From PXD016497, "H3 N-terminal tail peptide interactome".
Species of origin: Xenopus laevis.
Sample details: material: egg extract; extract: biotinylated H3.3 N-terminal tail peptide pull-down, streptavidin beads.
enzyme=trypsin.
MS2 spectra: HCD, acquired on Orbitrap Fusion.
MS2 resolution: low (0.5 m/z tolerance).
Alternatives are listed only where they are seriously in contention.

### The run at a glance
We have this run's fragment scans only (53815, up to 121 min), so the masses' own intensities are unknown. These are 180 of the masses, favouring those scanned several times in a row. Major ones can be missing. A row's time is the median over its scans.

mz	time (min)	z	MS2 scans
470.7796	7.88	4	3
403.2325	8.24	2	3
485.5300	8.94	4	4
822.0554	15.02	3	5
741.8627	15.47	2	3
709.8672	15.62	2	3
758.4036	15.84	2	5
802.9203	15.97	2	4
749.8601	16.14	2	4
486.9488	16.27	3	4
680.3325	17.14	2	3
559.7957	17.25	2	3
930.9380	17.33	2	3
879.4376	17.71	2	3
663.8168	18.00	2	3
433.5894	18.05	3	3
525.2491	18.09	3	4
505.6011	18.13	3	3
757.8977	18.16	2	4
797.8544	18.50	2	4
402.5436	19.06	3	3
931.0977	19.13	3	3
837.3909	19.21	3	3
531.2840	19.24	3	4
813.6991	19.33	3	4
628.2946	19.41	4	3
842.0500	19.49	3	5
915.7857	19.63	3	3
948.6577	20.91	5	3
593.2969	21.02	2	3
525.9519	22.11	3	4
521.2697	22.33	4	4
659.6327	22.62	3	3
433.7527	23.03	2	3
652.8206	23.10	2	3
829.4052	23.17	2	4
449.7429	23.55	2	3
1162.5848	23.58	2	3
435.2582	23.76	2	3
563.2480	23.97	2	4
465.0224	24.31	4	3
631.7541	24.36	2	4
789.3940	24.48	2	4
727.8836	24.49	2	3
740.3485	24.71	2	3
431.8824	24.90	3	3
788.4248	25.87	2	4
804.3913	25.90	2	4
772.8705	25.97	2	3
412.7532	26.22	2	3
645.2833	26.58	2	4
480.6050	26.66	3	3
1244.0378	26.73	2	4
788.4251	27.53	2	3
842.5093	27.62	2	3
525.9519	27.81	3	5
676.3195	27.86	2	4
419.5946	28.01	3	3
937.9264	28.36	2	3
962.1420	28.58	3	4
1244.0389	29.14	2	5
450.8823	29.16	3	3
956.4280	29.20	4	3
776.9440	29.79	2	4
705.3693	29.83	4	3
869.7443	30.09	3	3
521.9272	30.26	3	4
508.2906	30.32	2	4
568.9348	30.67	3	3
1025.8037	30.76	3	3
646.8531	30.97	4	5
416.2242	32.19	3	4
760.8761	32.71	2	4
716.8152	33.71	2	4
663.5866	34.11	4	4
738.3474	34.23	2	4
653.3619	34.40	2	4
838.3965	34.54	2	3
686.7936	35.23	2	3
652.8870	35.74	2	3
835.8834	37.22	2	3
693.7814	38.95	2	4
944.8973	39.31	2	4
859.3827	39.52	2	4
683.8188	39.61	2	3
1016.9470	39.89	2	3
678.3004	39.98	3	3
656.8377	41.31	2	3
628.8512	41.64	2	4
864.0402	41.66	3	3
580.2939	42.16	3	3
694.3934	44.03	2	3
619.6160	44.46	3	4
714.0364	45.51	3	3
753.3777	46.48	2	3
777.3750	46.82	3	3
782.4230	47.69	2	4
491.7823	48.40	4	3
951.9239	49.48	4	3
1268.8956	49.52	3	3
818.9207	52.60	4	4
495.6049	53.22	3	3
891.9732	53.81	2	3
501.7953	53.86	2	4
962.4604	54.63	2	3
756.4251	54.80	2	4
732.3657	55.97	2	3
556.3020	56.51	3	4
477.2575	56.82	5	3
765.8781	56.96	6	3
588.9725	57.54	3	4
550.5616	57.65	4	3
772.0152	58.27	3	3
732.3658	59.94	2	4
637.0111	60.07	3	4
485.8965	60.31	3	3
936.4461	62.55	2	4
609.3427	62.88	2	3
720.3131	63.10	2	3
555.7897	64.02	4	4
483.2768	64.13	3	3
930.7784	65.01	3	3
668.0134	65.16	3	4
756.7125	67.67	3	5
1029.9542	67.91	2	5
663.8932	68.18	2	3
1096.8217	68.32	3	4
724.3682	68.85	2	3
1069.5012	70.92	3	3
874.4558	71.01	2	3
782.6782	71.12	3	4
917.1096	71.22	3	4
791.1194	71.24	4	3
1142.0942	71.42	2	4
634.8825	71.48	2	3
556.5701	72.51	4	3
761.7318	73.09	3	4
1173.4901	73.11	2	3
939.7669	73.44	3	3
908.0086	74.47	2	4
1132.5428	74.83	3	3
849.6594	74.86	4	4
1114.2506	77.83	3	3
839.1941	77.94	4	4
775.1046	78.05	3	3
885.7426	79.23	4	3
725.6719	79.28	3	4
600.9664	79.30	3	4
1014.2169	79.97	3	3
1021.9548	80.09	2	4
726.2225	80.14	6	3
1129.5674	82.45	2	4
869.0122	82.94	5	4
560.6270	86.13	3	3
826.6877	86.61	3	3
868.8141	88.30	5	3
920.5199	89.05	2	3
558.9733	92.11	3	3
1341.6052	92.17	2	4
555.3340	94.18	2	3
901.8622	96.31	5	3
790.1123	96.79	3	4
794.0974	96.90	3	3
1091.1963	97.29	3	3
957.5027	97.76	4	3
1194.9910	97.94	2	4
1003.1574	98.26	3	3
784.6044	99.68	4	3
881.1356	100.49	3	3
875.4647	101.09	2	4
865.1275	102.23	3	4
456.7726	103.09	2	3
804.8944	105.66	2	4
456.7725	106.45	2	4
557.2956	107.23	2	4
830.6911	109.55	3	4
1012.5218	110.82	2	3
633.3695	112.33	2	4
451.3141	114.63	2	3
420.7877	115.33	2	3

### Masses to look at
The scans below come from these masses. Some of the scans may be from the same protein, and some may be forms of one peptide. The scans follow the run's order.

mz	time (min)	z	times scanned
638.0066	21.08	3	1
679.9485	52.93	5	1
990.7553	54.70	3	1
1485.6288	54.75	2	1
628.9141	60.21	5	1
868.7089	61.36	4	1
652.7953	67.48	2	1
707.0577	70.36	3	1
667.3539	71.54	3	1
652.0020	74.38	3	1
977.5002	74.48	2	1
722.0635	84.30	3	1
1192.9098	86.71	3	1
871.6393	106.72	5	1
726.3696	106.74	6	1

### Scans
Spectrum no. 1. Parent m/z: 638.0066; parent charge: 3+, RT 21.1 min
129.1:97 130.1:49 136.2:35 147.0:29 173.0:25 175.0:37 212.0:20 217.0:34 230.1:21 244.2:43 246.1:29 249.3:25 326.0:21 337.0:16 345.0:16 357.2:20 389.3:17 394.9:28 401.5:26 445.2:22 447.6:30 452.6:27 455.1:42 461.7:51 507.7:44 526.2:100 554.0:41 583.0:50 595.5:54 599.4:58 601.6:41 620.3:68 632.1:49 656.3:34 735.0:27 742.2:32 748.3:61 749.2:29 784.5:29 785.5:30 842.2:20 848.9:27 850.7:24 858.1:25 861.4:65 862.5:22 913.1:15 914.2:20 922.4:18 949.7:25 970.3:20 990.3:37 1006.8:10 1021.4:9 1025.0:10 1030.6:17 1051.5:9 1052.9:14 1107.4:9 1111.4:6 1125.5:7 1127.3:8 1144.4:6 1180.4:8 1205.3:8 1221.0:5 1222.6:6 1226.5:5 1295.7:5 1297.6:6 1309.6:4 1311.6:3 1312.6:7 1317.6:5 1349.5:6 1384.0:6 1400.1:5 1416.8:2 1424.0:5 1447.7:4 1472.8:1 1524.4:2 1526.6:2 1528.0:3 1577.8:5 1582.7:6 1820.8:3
Call: SEVLRVTHELQAMRDK 0.99
Protein: 26S proteasome regulatory subunit 6A-A (psmc3-a, O42587) (or a close relative)
Peaks accounted for: 129.1 y1-H2O, 147.0 y1, 217.0 b2, 452.6 b8-H2O++, 461.7 b8++, 526.2 b9++, 583.0 b10++, 620.3 y5, 632.1 p-H2O+++, 742.2 y12++, 748.3 y6, 749.2 y6 13C, 785.5 b7, 848.9 y14++, 861.4 y7, 862.5 y7 13C, 913.1 y15++, 922.4 b8, 990.3 y8, 1051.5 b9, 1309.6 y11-H2O

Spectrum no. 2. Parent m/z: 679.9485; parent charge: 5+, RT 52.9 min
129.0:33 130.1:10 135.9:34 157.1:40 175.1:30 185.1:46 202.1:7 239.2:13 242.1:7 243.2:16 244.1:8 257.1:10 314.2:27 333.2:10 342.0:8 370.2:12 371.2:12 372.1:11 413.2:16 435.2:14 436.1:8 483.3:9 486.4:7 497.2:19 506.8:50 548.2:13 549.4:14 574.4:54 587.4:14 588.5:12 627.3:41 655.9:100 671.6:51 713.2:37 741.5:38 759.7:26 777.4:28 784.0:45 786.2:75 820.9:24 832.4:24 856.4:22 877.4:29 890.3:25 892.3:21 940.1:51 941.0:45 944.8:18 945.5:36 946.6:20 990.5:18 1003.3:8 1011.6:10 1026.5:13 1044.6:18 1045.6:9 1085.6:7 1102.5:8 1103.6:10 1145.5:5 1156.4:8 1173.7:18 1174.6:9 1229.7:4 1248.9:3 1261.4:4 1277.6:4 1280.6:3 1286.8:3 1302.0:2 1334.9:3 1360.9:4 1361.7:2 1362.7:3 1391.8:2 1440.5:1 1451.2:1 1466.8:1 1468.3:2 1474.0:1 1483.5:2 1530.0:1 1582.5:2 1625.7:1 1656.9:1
Call: VRSFGTEDRPTDRPAPPREEVYEYIIFR 0.99
Protein: Protein LSM14 homolog B-A (lsm14b-a, Q68FI1) (or a close relative)
Peaks accounted for: 129.0 b2++, 135.9 imm(Y), 157.1 y1-H2O, 175.1 y1, 239.2 b2-NH3, 435.2 y3, 548.2 y4, 627.3 y15+++, 777.4 b7, 892.3 b8, 940.1 y15++, 1003.3 y7, 1085.6 y8-NH3, 1102.5 y8, 1145.5 b10, 1229.7 b11-NH3, 1360.9 y10

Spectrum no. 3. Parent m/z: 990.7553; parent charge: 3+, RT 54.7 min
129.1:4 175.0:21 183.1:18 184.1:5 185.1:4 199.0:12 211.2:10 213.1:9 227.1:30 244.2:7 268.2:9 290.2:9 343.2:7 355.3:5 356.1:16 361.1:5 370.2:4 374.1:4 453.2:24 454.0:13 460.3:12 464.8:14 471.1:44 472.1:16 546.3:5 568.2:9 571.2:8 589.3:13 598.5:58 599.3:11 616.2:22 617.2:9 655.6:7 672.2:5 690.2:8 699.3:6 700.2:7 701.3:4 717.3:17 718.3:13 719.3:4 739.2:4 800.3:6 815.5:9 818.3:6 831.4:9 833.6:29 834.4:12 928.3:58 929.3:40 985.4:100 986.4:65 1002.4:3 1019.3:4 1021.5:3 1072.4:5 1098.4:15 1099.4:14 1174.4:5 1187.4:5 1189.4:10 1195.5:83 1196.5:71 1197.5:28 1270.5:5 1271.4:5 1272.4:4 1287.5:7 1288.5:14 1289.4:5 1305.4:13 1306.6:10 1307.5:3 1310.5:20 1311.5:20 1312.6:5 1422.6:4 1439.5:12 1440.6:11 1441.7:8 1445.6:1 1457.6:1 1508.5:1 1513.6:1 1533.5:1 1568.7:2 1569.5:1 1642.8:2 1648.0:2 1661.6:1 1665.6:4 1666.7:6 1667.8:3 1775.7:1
Call: TDSGVETQNSDGNPEEDPLGPNTYYDR 0.99
Protein: Protein LSM14 homolog B-A (lsm14b-a, Q68FI1) (or a close relative)
Peaks accounted for: 175.0 y1, 199.0 b2-H2O, 227.1 y3++, 290.2 y2, 361.1 b4, 453.2 y3, 460.3 b5, 464.8 y7++, 571.2 b6-H2O, 589.3 b6, 598.5 y10++, 616.2 y4, 617.2 y4 13C, 672.2 b7-H2O, 690.2 b7, 699.3 y5-H2O, 700.2 y5-NH3, 701.3 y5-NH3 13C, 717.3 y5, 800.3 b8-H2O, 818.3 b8, 831.4 y6, 833.6 y14++, 928.3 y7, 929.3 y7 13C, 985.4 y8, 986.4 y8 13C, 1002.4 b10-NH3, 1019.3 b10, 1098.4 y9, 1174.4 b12-NH3, 1195.5 y10, 1196.5 y10 13C, 1287.5 b13-H2O, 1305.4 b13, 1306.6 b13 13C, 1310.5 y11, 1311.5 y11 13C, 1422.6 y12-NH3, 1439.5 y12, 1440.6 y12 13C, 1568.7 y13, 1665.6 y14, 1775.7 b17

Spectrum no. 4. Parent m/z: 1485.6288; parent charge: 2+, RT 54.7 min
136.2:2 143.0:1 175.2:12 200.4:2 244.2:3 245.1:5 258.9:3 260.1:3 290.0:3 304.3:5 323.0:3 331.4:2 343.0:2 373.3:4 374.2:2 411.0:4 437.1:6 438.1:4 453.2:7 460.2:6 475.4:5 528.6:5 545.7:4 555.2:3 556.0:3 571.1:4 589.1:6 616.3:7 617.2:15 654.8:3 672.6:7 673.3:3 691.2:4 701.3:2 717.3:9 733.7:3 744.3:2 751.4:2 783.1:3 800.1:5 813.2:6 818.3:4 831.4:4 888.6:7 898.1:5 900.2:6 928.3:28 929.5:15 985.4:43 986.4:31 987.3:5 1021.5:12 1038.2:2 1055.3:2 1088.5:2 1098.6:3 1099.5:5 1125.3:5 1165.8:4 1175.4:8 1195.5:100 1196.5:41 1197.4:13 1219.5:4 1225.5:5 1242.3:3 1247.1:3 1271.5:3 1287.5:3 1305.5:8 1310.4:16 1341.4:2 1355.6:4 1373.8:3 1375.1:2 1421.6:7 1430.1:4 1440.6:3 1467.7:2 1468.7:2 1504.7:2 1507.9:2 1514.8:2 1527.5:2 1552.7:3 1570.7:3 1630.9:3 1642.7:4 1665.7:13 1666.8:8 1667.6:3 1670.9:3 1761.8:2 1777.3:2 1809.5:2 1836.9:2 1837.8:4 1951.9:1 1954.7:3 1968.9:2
Same neutral mass as scan 3, in a different charge state and at about the same time. Recurring here: that scan's y5, y6, y7, y8, y9, y10, y11 and y14.
Call: TDSGVETQNSDGNPEEDPLGPNTYYDR 0.99
Protein: Protein LSM14 homolog B-A (lsm14b-a, Q68FI1) (or a close relative)
Peaks accounted for: 136.2 imm(Y), 175.2 y1, 290.0 y2, 304.3 b3, 343.0 b4-H2O, 453.2 y3, 460.2 b5, 571.1 b6-H2O, 589.1 b6, 616.3 y4, 717.3 y5, 818.3 b8, 831.4 y6, 928.3 y7, 929.5 y7 13C, 985.4 y8, 986.4 y8 13C, 1098.6 y9, 1195.5 y10, 1196.5 y10 13C, 1287.5 b13-H2O, 1305.5 b13, 1310.4 y11, 1421.6 y12-H2O, 1642.7 b16-H2O, 1665.7 y14, 1666.8 y14 13C, 1761.8 y15-H2O, 1951.9 y17, 1968.9 b19-NH3

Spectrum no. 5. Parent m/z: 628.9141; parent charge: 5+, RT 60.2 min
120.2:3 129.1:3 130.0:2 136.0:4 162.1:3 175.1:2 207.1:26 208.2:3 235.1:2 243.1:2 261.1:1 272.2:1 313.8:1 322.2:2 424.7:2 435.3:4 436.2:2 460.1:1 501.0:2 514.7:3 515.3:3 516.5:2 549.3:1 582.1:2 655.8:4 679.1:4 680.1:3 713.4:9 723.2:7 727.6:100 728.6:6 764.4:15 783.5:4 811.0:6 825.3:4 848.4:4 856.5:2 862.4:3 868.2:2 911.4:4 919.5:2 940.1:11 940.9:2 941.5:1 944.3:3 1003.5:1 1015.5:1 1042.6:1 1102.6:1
Relative to scan 2, the neutral mass is about 255.17 Da lighter. Shared peaks include that scan's y1, y3 and y15++.
Call: SFGTEDRPTDRPAPPREEVYEYIIFR 0.90
Protein: Protein LSM14 homolog B-A (lsm14b-a, Q68FI1) (or a close relative)
Peaks accounted for: 120.2 imm(F), 136.0 imm(Y), 175.1 y1, 207.1 a2, 235.1 b2, 435.3 y3, 679.1 y16+++, 713.4 b19+++, 764.4 b14++, 783.5 y19+++, 862.4 a8, 940.1 y15++

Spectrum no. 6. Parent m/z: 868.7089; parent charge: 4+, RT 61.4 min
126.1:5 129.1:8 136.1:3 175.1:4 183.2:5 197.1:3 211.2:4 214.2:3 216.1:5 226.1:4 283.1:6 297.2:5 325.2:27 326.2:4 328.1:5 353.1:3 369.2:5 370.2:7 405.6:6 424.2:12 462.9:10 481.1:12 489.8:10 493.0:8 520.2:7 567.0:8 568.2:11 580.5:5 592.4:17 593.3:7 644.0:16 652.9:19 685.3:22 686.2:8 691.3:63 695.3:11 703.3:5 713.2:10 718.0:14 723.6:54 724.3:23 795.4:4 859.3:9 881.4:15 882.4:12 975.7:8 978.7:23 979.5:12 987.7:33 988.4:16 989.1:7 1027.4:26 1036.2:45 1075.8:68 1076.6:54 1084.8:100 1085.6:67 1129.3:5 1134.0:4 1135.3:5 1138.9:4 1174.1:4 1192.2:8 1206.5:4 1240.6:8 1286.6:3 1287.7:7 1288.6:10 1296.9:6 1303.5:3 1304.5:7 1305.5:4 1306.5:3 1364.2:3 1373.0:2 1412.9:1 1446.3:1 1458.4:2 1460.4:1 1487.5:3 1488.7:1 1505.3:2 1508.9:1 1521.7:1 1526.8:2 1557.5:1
Call: QSGPQSQPAPLNVPPPAAPVLGTIN[Deamidated]DENRRPPR 0.90
Protein: Protein LSM14 homolog B-A (lsm14b-a, Q68FI1)
Peaks accounted for: 175.1 y1, 216.1 b2, 353.1 b4-NH3, 369.2 y3, 370.2 b4, 462.9 y7++, 481.1 b5-NH3, 489.8 b10++, 520.2 y8++, 568.2 b6-NH3, 652.9 b13++ or y18-H2O+++, 691.3 y19+++, 695.3 b7-H2O, 713.2 b7 or y12++, 723.6 y20+++, 795.4 y6, 881.4 b9, 978.7 y18-H2O++ or b10, 987.7 y18++, 1027.4 y19-H2O++ or y19-NH3++, 1036.2 y19++, 1075.8 y20-H2O++, 1084.8 y20++, 1286.6 b13-H2O, 1304.5 b13, 1305.5 b13 13C

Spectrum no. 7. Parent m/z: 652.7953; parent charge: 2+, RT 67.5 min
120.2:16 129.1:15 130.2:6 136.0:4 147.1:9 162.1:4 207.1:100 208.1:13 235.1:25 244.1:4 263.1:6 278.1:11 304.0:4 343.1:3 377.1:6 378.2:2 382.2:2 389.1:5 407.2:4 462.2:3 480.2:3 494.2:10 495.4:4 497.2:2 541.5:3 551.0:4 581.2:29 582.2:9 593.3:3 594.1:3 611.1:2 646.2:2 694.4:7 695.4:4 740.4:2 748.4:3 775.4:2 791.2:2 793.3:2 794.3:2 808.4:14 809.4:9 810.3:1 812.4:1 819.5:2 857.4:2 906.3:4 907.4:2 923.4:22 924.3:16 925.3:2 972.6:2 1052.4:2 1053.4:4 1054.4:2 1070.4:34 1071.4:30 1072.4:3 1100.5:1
Call: SFFDNISSEMK 0.99
Protein: Protein LSM14 homolog B-A (lsm14b-a, Q68FI1) (or a close relative)
Peaks accounted for: 120.2 imm(F), 129.1 y1-H2O, 147.1 y1, 207.1 a2, 235.1 b2, 278.1 y2, 382.2 b3, 389.1 y3-H2O, 407.2 y3, 462.2 y8++, 494.2 y4, 495.4 y4 13C, 497.2 b4, 581.2 y5, 582.2 y5 13C, 593.3 b5-H2O, 594.1 b5-NH3, 611.1 b5, 694.4 y6, 695.4 y6 13C, 793.3 b7-H2O, 808.4 y7, 809.4 y7 13C, 906.3 y8-NH3, 907.4 y8-NH3 13C, 923.4 y8, 924.3 y8 13C, 1052.4 y9-H2O, 1053.4 y9-NH3, 1054.4 y9-NH3 13C, 1070.4 y9

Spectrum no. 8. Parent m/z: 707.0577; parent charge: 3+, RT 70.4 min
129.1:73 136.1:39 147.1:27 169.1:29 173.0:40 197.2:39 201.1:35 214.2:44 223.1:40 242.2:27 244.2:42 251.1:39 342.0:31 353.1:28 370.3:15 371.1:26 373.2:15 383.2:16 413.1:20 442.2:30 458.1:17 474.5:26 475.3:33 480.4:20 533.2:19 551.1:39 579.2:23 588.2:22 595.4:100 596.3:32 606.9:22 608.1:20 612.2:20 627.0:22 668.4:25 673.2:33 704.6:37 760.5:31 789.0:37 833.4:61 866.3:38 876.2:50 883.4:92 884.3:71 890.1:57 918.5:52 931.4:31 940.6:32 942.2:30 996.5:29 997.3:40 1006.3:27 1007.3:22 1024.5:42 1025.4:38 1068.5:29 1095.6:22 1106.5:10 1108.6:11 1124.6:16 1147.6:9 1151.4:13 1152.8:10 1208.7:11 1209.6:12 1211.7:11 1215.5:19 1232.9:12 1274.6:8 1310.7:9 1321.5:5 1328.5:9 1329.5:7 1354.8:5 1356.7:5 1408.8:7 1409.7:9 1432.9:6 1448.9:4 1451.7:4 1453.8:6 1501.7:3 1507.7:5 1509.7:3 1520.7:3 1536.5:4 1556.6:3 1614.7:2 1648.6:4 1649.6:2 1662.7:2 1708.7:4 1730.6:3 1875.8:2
Call: QIQELVEAIVLPMNHKEK 0.98
Protein: 26S proteasome regulatory subunit 6A-A (psmc3-a, O42587) (or a close relative)
Peaks accounted for: 129.1 y1-H2O, 147.1 y1, 214.2 a2, 242.2 b2, 342.0 a3, 353.1 b3-NH3, 370.3 b3, 442.2 y7++, 612.2 b5, 627.0 y16+++, 704.6 y12++, 883.4 y7, 996.5 y8, 1024.5 b9, 1095.6 y9, 1208.7 y10, 1408.8 y12, 1507.7 y13

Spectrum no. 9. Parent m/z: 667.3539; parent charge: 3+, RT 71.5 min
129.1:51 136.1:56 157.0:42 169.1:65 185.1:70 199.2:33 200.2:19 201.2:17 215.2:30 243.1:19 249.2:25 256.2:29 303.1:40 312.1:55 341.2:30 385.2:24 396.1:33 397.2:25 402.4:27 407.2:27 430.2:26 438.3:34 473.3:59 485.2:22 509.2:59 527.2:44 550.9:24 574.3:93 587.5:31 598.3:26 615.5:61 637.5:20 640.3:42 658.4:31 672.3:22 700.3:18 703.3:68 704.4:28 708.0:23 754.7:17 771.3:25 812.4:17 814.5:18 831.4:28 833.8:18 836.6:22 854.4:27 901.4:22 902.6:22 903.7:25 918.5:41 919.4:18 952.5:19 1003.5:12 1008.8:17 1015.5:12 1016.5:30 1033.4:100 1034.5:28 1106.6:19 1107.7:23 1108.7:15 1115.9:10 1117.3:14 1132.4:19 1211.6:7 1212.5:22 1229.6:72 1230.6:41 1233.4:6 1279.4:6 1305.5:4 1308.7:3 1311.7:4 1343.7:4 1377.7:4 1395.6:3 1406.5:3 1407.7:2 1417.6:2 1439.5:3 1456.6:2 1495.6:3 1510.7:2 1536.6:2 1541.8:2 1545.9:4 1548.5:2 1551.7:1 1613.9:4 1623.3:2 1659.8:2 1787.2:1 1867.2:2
Call: LAAAMSILPVDSQETAVQR 0.99
Protein: Protein transport protein Sec31A (XELAEV_18037117mg, A0A974CBZ2)
Peaks accounted for: 157.0 a2 or y1-H2O, 185.1 b2, 256.2 b3, 303.1 y2, 385.2 y3-NH3, 402.4 y3, 430.2 a5, 473.3 y4, 527.2 b6-H2O, 574.3 y5, 615.5 y11++, 640.3 b7-H2O or b13-H2O++, 658.4 b7, 672.3 y12++, 703.3 y6, 704.4 y6 13C, 771.3 b8, 814.5 y7-NH3, 831.4 y7, 901.4 y8-NH3, 918.5 y8, 919.4 y8 13C, 1015.5 y9-H2O, 1033.4 y9, 1034.5 y9 13C, 1132.4 y10, 1211.6 y11-H2O, 1212.5 y11-NH3, 1229.6 y11, 1230.6 y11 13C, 1510.7 b15-NH3

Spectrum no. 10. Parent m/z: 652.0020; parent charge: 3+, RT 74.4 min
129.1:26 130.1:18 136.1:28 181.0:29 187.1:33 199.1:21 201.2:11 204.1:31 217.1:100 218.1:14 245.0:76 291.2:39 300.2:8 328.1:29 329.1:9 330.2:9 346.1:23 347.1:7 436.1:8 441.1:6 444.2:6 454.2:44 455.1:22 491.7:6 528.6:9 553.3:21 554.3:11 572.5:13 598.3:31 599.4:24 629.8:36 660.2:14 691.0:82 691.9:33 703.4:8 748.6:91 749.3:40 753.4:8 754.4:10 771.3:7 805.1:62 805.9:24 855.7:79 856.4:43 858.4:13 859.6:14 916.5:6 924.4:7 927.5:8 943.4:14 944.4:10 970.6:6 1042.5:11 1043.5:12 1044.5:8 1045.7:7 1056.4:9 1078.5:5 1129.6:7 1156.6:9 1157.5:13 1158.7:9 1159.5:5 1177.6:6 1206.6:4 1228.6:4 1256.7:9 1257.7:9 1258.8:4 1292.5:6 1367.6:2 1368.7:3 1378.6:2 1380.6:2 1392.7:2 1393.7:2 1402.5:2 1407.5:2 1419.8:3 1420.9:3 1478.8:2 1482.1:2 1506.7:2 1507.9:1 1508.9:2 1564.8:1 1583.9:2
Call: DETIDFRGPSGLLVYSGK 0.90
Protein: NADH-cytochrome b5 reductase (cyb5r3.L, Q7ZX29)
Peaks accounted for: 129.1 y1-H2O, 136.1 imm(Y), 204.1 y2, 217.1 a2, 245.0 b2, 291.2 y3, 328.1 b3-H2O, 346.1 b3, 436.1 y4-H2O, 441.1 b4-H2O, 454.2 y4, 553.3 y5, 691.0 y13++, 748.6 y14++, 805.1 y15++, 855.7 y16++, 916.5 b8-H2O, 1157.5 b11-H2O, 1158.7 b11-H2O 13C, 1380.6 y13, 1478.8 y14-NH3

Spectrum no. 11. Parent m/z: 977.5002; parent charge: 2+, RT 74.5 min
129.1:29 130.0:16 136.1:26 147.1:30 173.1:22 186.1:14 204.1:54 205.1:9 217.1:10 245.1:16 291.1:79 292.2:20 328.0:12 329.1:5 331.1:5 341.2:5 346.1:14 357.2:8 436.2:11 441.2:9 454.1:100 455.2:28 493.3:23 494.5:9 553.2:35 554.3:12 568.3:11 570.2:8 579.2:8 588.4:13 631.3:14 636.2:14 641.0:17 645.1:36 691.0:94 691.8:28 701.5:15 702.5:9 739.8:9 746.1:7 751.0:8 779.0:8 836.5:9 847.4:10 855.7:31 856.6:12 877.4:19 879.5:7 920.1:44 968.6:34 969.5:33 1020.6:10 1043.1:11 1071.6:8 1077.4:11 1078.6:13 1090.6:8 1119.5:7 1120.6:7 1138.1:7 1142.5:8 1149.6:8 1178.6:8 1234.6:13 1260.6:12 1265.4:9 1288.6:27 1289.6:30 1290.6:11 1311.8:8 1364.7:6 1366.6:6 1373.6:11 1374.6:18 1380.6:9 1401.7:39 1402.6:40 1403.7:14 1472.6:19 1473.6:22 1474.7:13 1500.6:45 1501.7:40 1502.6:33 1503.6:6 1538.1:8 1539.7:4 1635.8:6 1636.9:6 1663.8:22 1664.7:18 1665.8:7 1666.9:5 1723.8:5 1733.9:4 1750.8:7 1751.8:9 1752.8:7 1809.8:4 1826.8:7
Same neutral mass as scan 10, at another charge and at about the same time. Shared peaks include that scan's b3, y2, y3, y4, y5, y13, y13++ and y16++.
Call: DETIDFRGPSGLLVYSGK 0.99
Protein: NADH-cytochrome b5 reductase (cyb5r3.L, Q7ZX29)
Peaks accounted for: 129.1 y1-H2O, 136.1 imm(Y), 147.1 y1, 186.1 y2-H2O, 204.1 y2, 217.1 a2, 245.1 b2, 291.1 y3, 328.0 b3-H2O, 346.1 b3, 436.2 y4-H2O, 441.2 b4-H2O, 454.1 y4, 455.2 y4 13C, 553.2 y5, 554.3 y5 13C, 588.4 b11++, 645.1 b12++, 691.0 y13++, 701.5 b13++, 751.0 b14++, 836.5 y8, 855.7 y16++, 877.4 b7, 920.1 y17++, 968.6 p-H2O++, 1020.6 y10, 1077.4 y11, 1260.6 a12, 1288.6 b12, 1373.6 a13, 1380.6 y13, 1401.7 b13, 1402.6 b13 13C, 1500.6 b14, 1501.7 b14 13C, 1635.8 a15, 1663.8 b15, 1664.7 b15 13C, 1733.9 b16-NH3, 1750.8 b16, 1751.8 b16 13C

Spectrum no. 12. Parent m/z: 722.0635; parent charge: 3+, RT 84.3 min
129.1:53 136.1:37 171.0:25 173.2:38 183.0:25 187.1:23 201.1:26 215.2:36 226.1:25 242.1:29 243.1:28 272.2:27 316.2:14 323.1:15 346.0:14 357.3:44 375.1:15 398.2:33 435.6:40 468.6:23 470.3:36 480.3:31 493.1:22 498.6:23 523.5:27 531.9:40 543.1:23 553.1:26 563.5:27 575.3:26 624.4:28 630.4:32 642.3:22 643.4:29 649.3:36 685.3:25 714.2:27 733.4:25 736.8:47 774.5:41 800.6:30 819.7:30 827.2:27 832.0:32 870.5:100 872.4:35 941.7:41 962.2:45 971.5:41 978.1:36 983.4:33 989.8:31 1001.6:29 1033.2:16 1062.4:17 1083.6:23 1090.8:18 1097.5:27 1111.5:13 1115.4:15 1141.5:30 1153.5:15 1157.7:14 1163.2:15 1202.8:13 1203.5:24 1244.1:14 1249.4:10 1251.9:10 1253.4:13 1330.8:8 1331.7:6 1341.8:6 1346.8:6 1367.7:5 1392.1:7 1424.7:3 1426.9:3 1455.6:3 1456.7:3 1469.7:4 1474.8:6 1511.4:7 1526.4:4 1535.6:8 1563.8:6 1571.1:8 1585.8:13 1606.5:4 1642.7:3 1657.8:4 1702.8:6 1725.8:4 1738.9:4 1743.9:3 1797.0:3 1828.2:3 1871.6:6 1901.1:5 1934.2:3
Call: ANHLGMIAGGTGITPMLQLIR 0.98
Protein: NADH-cytochrome b5 reductase (cyb5r3.L, Q7ZX29)
Peaks accounted for: 201.1 y3++, 323.1 b3, 493.1 b5, 531.9 b12-H2O++, 543.1 y9++, 624.4 b6 or y5-H2O, 642.3 y5, 714.2 y14++, 870.5 y7, 971.5 y8, 989.8 y19++, 1141.5 y10

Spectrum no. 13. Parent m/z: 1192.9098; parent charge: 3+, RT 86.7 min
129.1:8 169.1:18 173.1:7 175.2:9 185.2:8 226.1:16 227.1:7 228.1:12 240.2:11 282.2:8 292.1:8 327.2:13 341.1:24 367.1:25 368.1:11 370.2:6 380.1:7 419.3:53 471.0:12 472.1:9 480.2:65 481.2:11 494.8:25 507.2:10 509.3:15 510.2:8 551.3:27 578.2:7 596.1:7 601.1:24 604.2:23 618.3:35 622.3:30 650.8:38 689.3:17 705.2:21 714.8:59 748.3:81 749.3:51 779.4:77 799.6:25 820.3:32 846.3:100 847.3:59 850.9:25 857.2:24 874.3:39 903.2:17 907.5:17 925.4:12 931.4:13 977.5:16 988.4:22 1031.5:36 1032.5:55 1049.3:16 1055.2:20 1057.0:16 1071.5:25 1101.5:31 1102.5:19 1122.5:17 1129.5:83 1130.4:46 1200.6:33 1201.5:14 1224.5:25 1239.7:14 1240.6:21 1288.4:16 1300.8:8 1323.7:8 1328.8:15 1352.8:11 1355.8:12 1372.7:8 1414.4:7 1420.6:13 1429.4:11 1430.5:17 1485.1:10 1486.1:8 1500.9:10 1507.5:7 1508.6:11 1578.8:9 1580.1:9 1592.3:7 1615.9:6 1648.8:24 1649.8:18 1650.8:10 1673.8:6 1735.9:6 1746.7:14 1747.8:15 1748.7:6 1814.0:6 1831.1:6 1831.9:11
Call: ASHALPQDPAIVQSSLGSAPAASYQPSVPYS[Phospho]PFR 0.95
Protein: Protein LSM14 homolog B-A (lsm14b-a, Q68FI1)
Peaks accounted for: 175.2 y1, 367.1 b4, 419.3 y3, 480.2 b5, 481.2 b5 13C, 494.8 b10++, 551.3 b11++, 601.1 b12++, 748.3 y6-H3PO4, 820.3 b8, 846.3 y6, 847.3 y6 13C, 988.4 b10, 1031.5 y9-H3PO4, 1032.5 y8, 1101.5 b11, 1102.5 b11 13C, 1129.5 y9, 1130.4 y9 13C, 1200.6 b12, 1201.5 b12 13C, 1224.5 b25++, 1240.6 y10-NH3, 1328.8 b13, 1420.6 y11, 1500.9 y28++, 1507.5 y12, 1578.8 y13, 1580.1 b31++, 1592.3 y31-H3PO4++, 1615.9 b16, 1648.8 y15-H3PO4, 1746.7 y15, 1747.8 y15 13C, 1831.1 b19

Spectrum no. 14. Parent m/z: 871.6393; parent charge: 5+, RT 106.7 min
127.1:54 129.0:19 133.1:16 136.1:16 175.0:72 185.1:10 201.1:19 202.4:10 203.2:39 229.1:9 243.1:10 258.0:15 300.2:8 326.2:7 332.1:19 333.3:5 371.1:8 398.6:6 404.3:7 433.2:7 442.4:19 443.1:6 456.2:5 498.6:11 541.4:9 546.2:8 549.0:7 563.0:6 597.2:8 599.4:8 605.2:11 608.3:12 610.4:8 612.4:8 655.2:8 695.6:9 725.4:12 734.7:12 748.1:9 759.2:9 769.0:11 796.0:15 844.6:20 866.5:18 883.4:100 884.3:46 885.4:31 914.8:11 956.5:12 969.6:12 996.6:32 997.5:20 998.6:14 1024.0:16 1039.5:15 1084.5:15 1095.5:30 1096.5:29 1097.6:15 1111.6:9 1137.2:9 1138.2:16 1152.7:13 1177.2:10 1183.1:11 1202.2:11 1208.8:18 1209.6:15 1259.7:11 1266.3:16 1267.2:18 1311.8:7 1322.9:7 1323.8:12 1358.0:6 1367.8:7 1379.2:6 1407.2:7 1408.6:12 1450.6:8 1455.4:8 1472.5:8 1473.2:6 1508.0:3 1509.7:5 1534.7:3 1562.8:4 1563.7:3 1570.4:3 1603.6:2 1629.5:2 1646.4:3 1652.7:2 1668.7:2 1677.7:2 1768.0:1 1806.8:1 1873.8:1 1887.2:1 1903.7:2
Call: AMEVDERPTEQYSDIGGLDKQIQELVEAIVLPMNHKEK via the M+1 peak 0.30 / AMEVDERPTEQYSDIGGLDKQ[Deamidated]IQELVEAIVLPMNHKEK 0.15 / AMEVDERPTEQ[Deamidated]YSDIGGLDKQIQELVEAIVLPMNHKEK 0.15 / AMEVDERPTEQYSDIGGLDKQIQ[Deamidated]ELVEAIVLPMNHKEK 0.15
Protein: 26S proteasome regulatory subunit 6A-A (psmc3-a, O42587) (or a close relative), if the peptide is right
Peaks accounted for, taking the likeliest candidate: 129.0 y1-H2O, 136.1 imm(Y), 175.0 a2, 185.1 b2-H2O, 203.2 b2, 332.1 b3, 404.3 y3, 442.4 y7++, 541.4 y4, 546.2 b5, 655.2 y5, 725.4 b12++, 769.0 b13++, 883.4 y7, 884.3 y7 13C, 996.6 y8, 997.5 y8 13C, 1095.5 y9, 1208.8 y10, 1209.6 y10 13C, 1408.6 y12, 1508.0 y13, 1534.7 y27++

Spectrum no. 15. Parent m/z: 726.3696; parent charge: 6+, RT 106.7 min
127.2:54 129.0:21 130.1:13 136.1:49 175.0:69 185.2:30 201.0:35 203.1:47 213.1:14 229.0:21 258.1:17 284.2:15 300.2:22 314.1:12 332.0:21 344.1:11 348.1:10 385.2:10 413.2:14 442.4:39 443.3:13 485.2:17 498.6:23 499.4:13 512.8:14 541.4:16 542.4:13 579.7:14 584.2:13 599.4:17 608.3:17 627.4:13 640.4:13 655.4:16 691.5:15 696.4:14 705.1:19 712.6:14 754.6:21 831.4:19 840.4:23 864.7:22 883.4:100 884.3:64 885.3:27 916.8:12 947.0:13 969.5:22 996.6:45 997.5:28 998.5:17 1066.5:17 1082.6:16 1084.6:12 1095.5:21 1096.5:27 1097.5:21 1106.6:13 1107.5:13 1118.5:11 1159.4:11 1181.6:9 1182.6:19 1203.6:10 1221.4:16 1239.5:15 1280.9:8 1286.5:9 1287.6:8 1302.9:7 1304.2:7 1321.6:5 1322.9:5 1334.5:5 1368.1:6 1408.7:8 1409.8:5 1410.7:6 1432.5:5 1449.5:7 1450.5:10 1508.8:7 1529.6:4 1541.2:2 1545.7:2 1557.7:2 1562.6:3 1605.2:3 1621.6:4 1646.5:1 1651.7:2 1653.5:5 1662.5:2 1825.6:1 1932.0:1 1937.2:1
Relative to scan 8, this peptide measures about 2234.02 Da heavier. Recurring here: that scan's y7, y7++, y8, y9, y12 and y12++.
Call: AMEVDERPTEQYSDIGGLDKQIQELVEAIVLPMNHKEK 0.99
Protein: 26S proteasome regulatory subunit 6A-A (psmc3-a, O42587) (or a close relative)
Peaks accounted for: 129.0 y1-H2O, 136.1 imm(Y), 175.0 a2, 203.1 b2, 258.1 y2-H2O, 314.1 b3-H2O, 332.0 b3, 413.2 b4-H2O, 442.4 y7++, 579.7 b10++, 640.4 y11++, 655.4 y5, 705.1 y12++, 754.6 y13++, 831.4 b7, 883.4 y7, 884.3 y7 13C, 996.6 y8, 997.5 y8 13C, 1095.5 y9, 1118.5 b20++, 1181.6 y20++, 1286.5 b11, 1287.6 b11 13C, 1408.7 y12, 1409.8 y12 13C, 1432.5 b12-NH3, 1449.5 b12, 1651.7 b14

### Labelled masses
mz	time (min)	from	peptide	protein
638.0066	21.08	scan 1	SEVLRVTHELQAMRDK	psmc3-a (or a close relative)
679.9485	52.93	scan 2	VRSFGTEDRPTDRPAPPREEVYEYIIFR	lsm14b-a (or a close relative)
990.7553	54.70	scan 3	TDSGVETQNSDGNPEEDPLGPNTYYDR	lsm14b-a (or a close relative)
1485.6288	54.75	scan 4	TDSGVETQNSDGNPEEDPLGPNTYYDR	lsm14b-a (or a close relative)
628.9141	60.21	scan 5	SFGTEDRPTDRPAPPREEVYEYIIFR	lsm14b-a (or a close relative)
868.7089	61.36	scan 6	QSGPQSQPAPLNVPPPAAPVLGTIN[Deamidated]DENRRPPR	lsm14b-a
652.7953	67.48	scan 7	SFFDNISSEMK	lsm14b-a (or a close relative)
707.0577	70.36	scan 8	QIQELVEAIVLPMNHKEK	psmc3-a (or a close relative)
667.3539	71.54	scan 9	LAAAMSILPVDSQETAVQR	Protein transport protein Sec31A (A0A974CBZ2)
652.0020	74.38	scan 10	DETIDFRGPSGLLVYSGK	cyb5r3.L
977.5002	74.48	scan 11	DETIDFRGPSGLLVYSGK	cyb5r3.L
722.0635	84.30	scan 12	ANHLGMIAGGTGITPMLQLIR	cyb5r3.L
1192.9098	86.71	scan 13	ASHALPQDPAIVQSSLGSAPAASYQPSVPYS[Phospho]PFR	lsm14b-a
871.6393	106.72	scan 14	AMEVDERPTEQYSDIGGLDKQIQELVEAIVLPMNHKEK via the M+1 peak (only a guess)	psmc3-a (or a close relative), if the peptide is right
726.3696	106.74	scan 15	AMEVDERPTEQYSDIGGLDKQIQELVEAIVLPMNHKEK	psmc3-a (or a close relative)

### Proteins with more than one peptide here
- Scans 1, 8 and 15: 3 peptides of 26S proteasome regulatory subunit 6A-A (psmc3-a, O42587). These scans cover residues 41-56 and 158-195 of its 423 residues. Each could also come from a close relative. Scan 14 may belong here too.
- Scans 2, 3, 4, 5, 6, 7 and 13: 6 peptides of Protein LSM14 homolog B-A (lsm14b-a, Q68FI1). These scans cover residues 41-68, 83-116, 226-258, 327-353 and 356-366 of its 422 residues. 4 of the peptides could also come from a close relative.
- Scans 10, 11 and 12: 2 peptides of NADH-cytochrome b5 reductase (cyb5r3.L, Q7ZX29). These scans cover residues 137-154 and 172-192 of its 301 residues.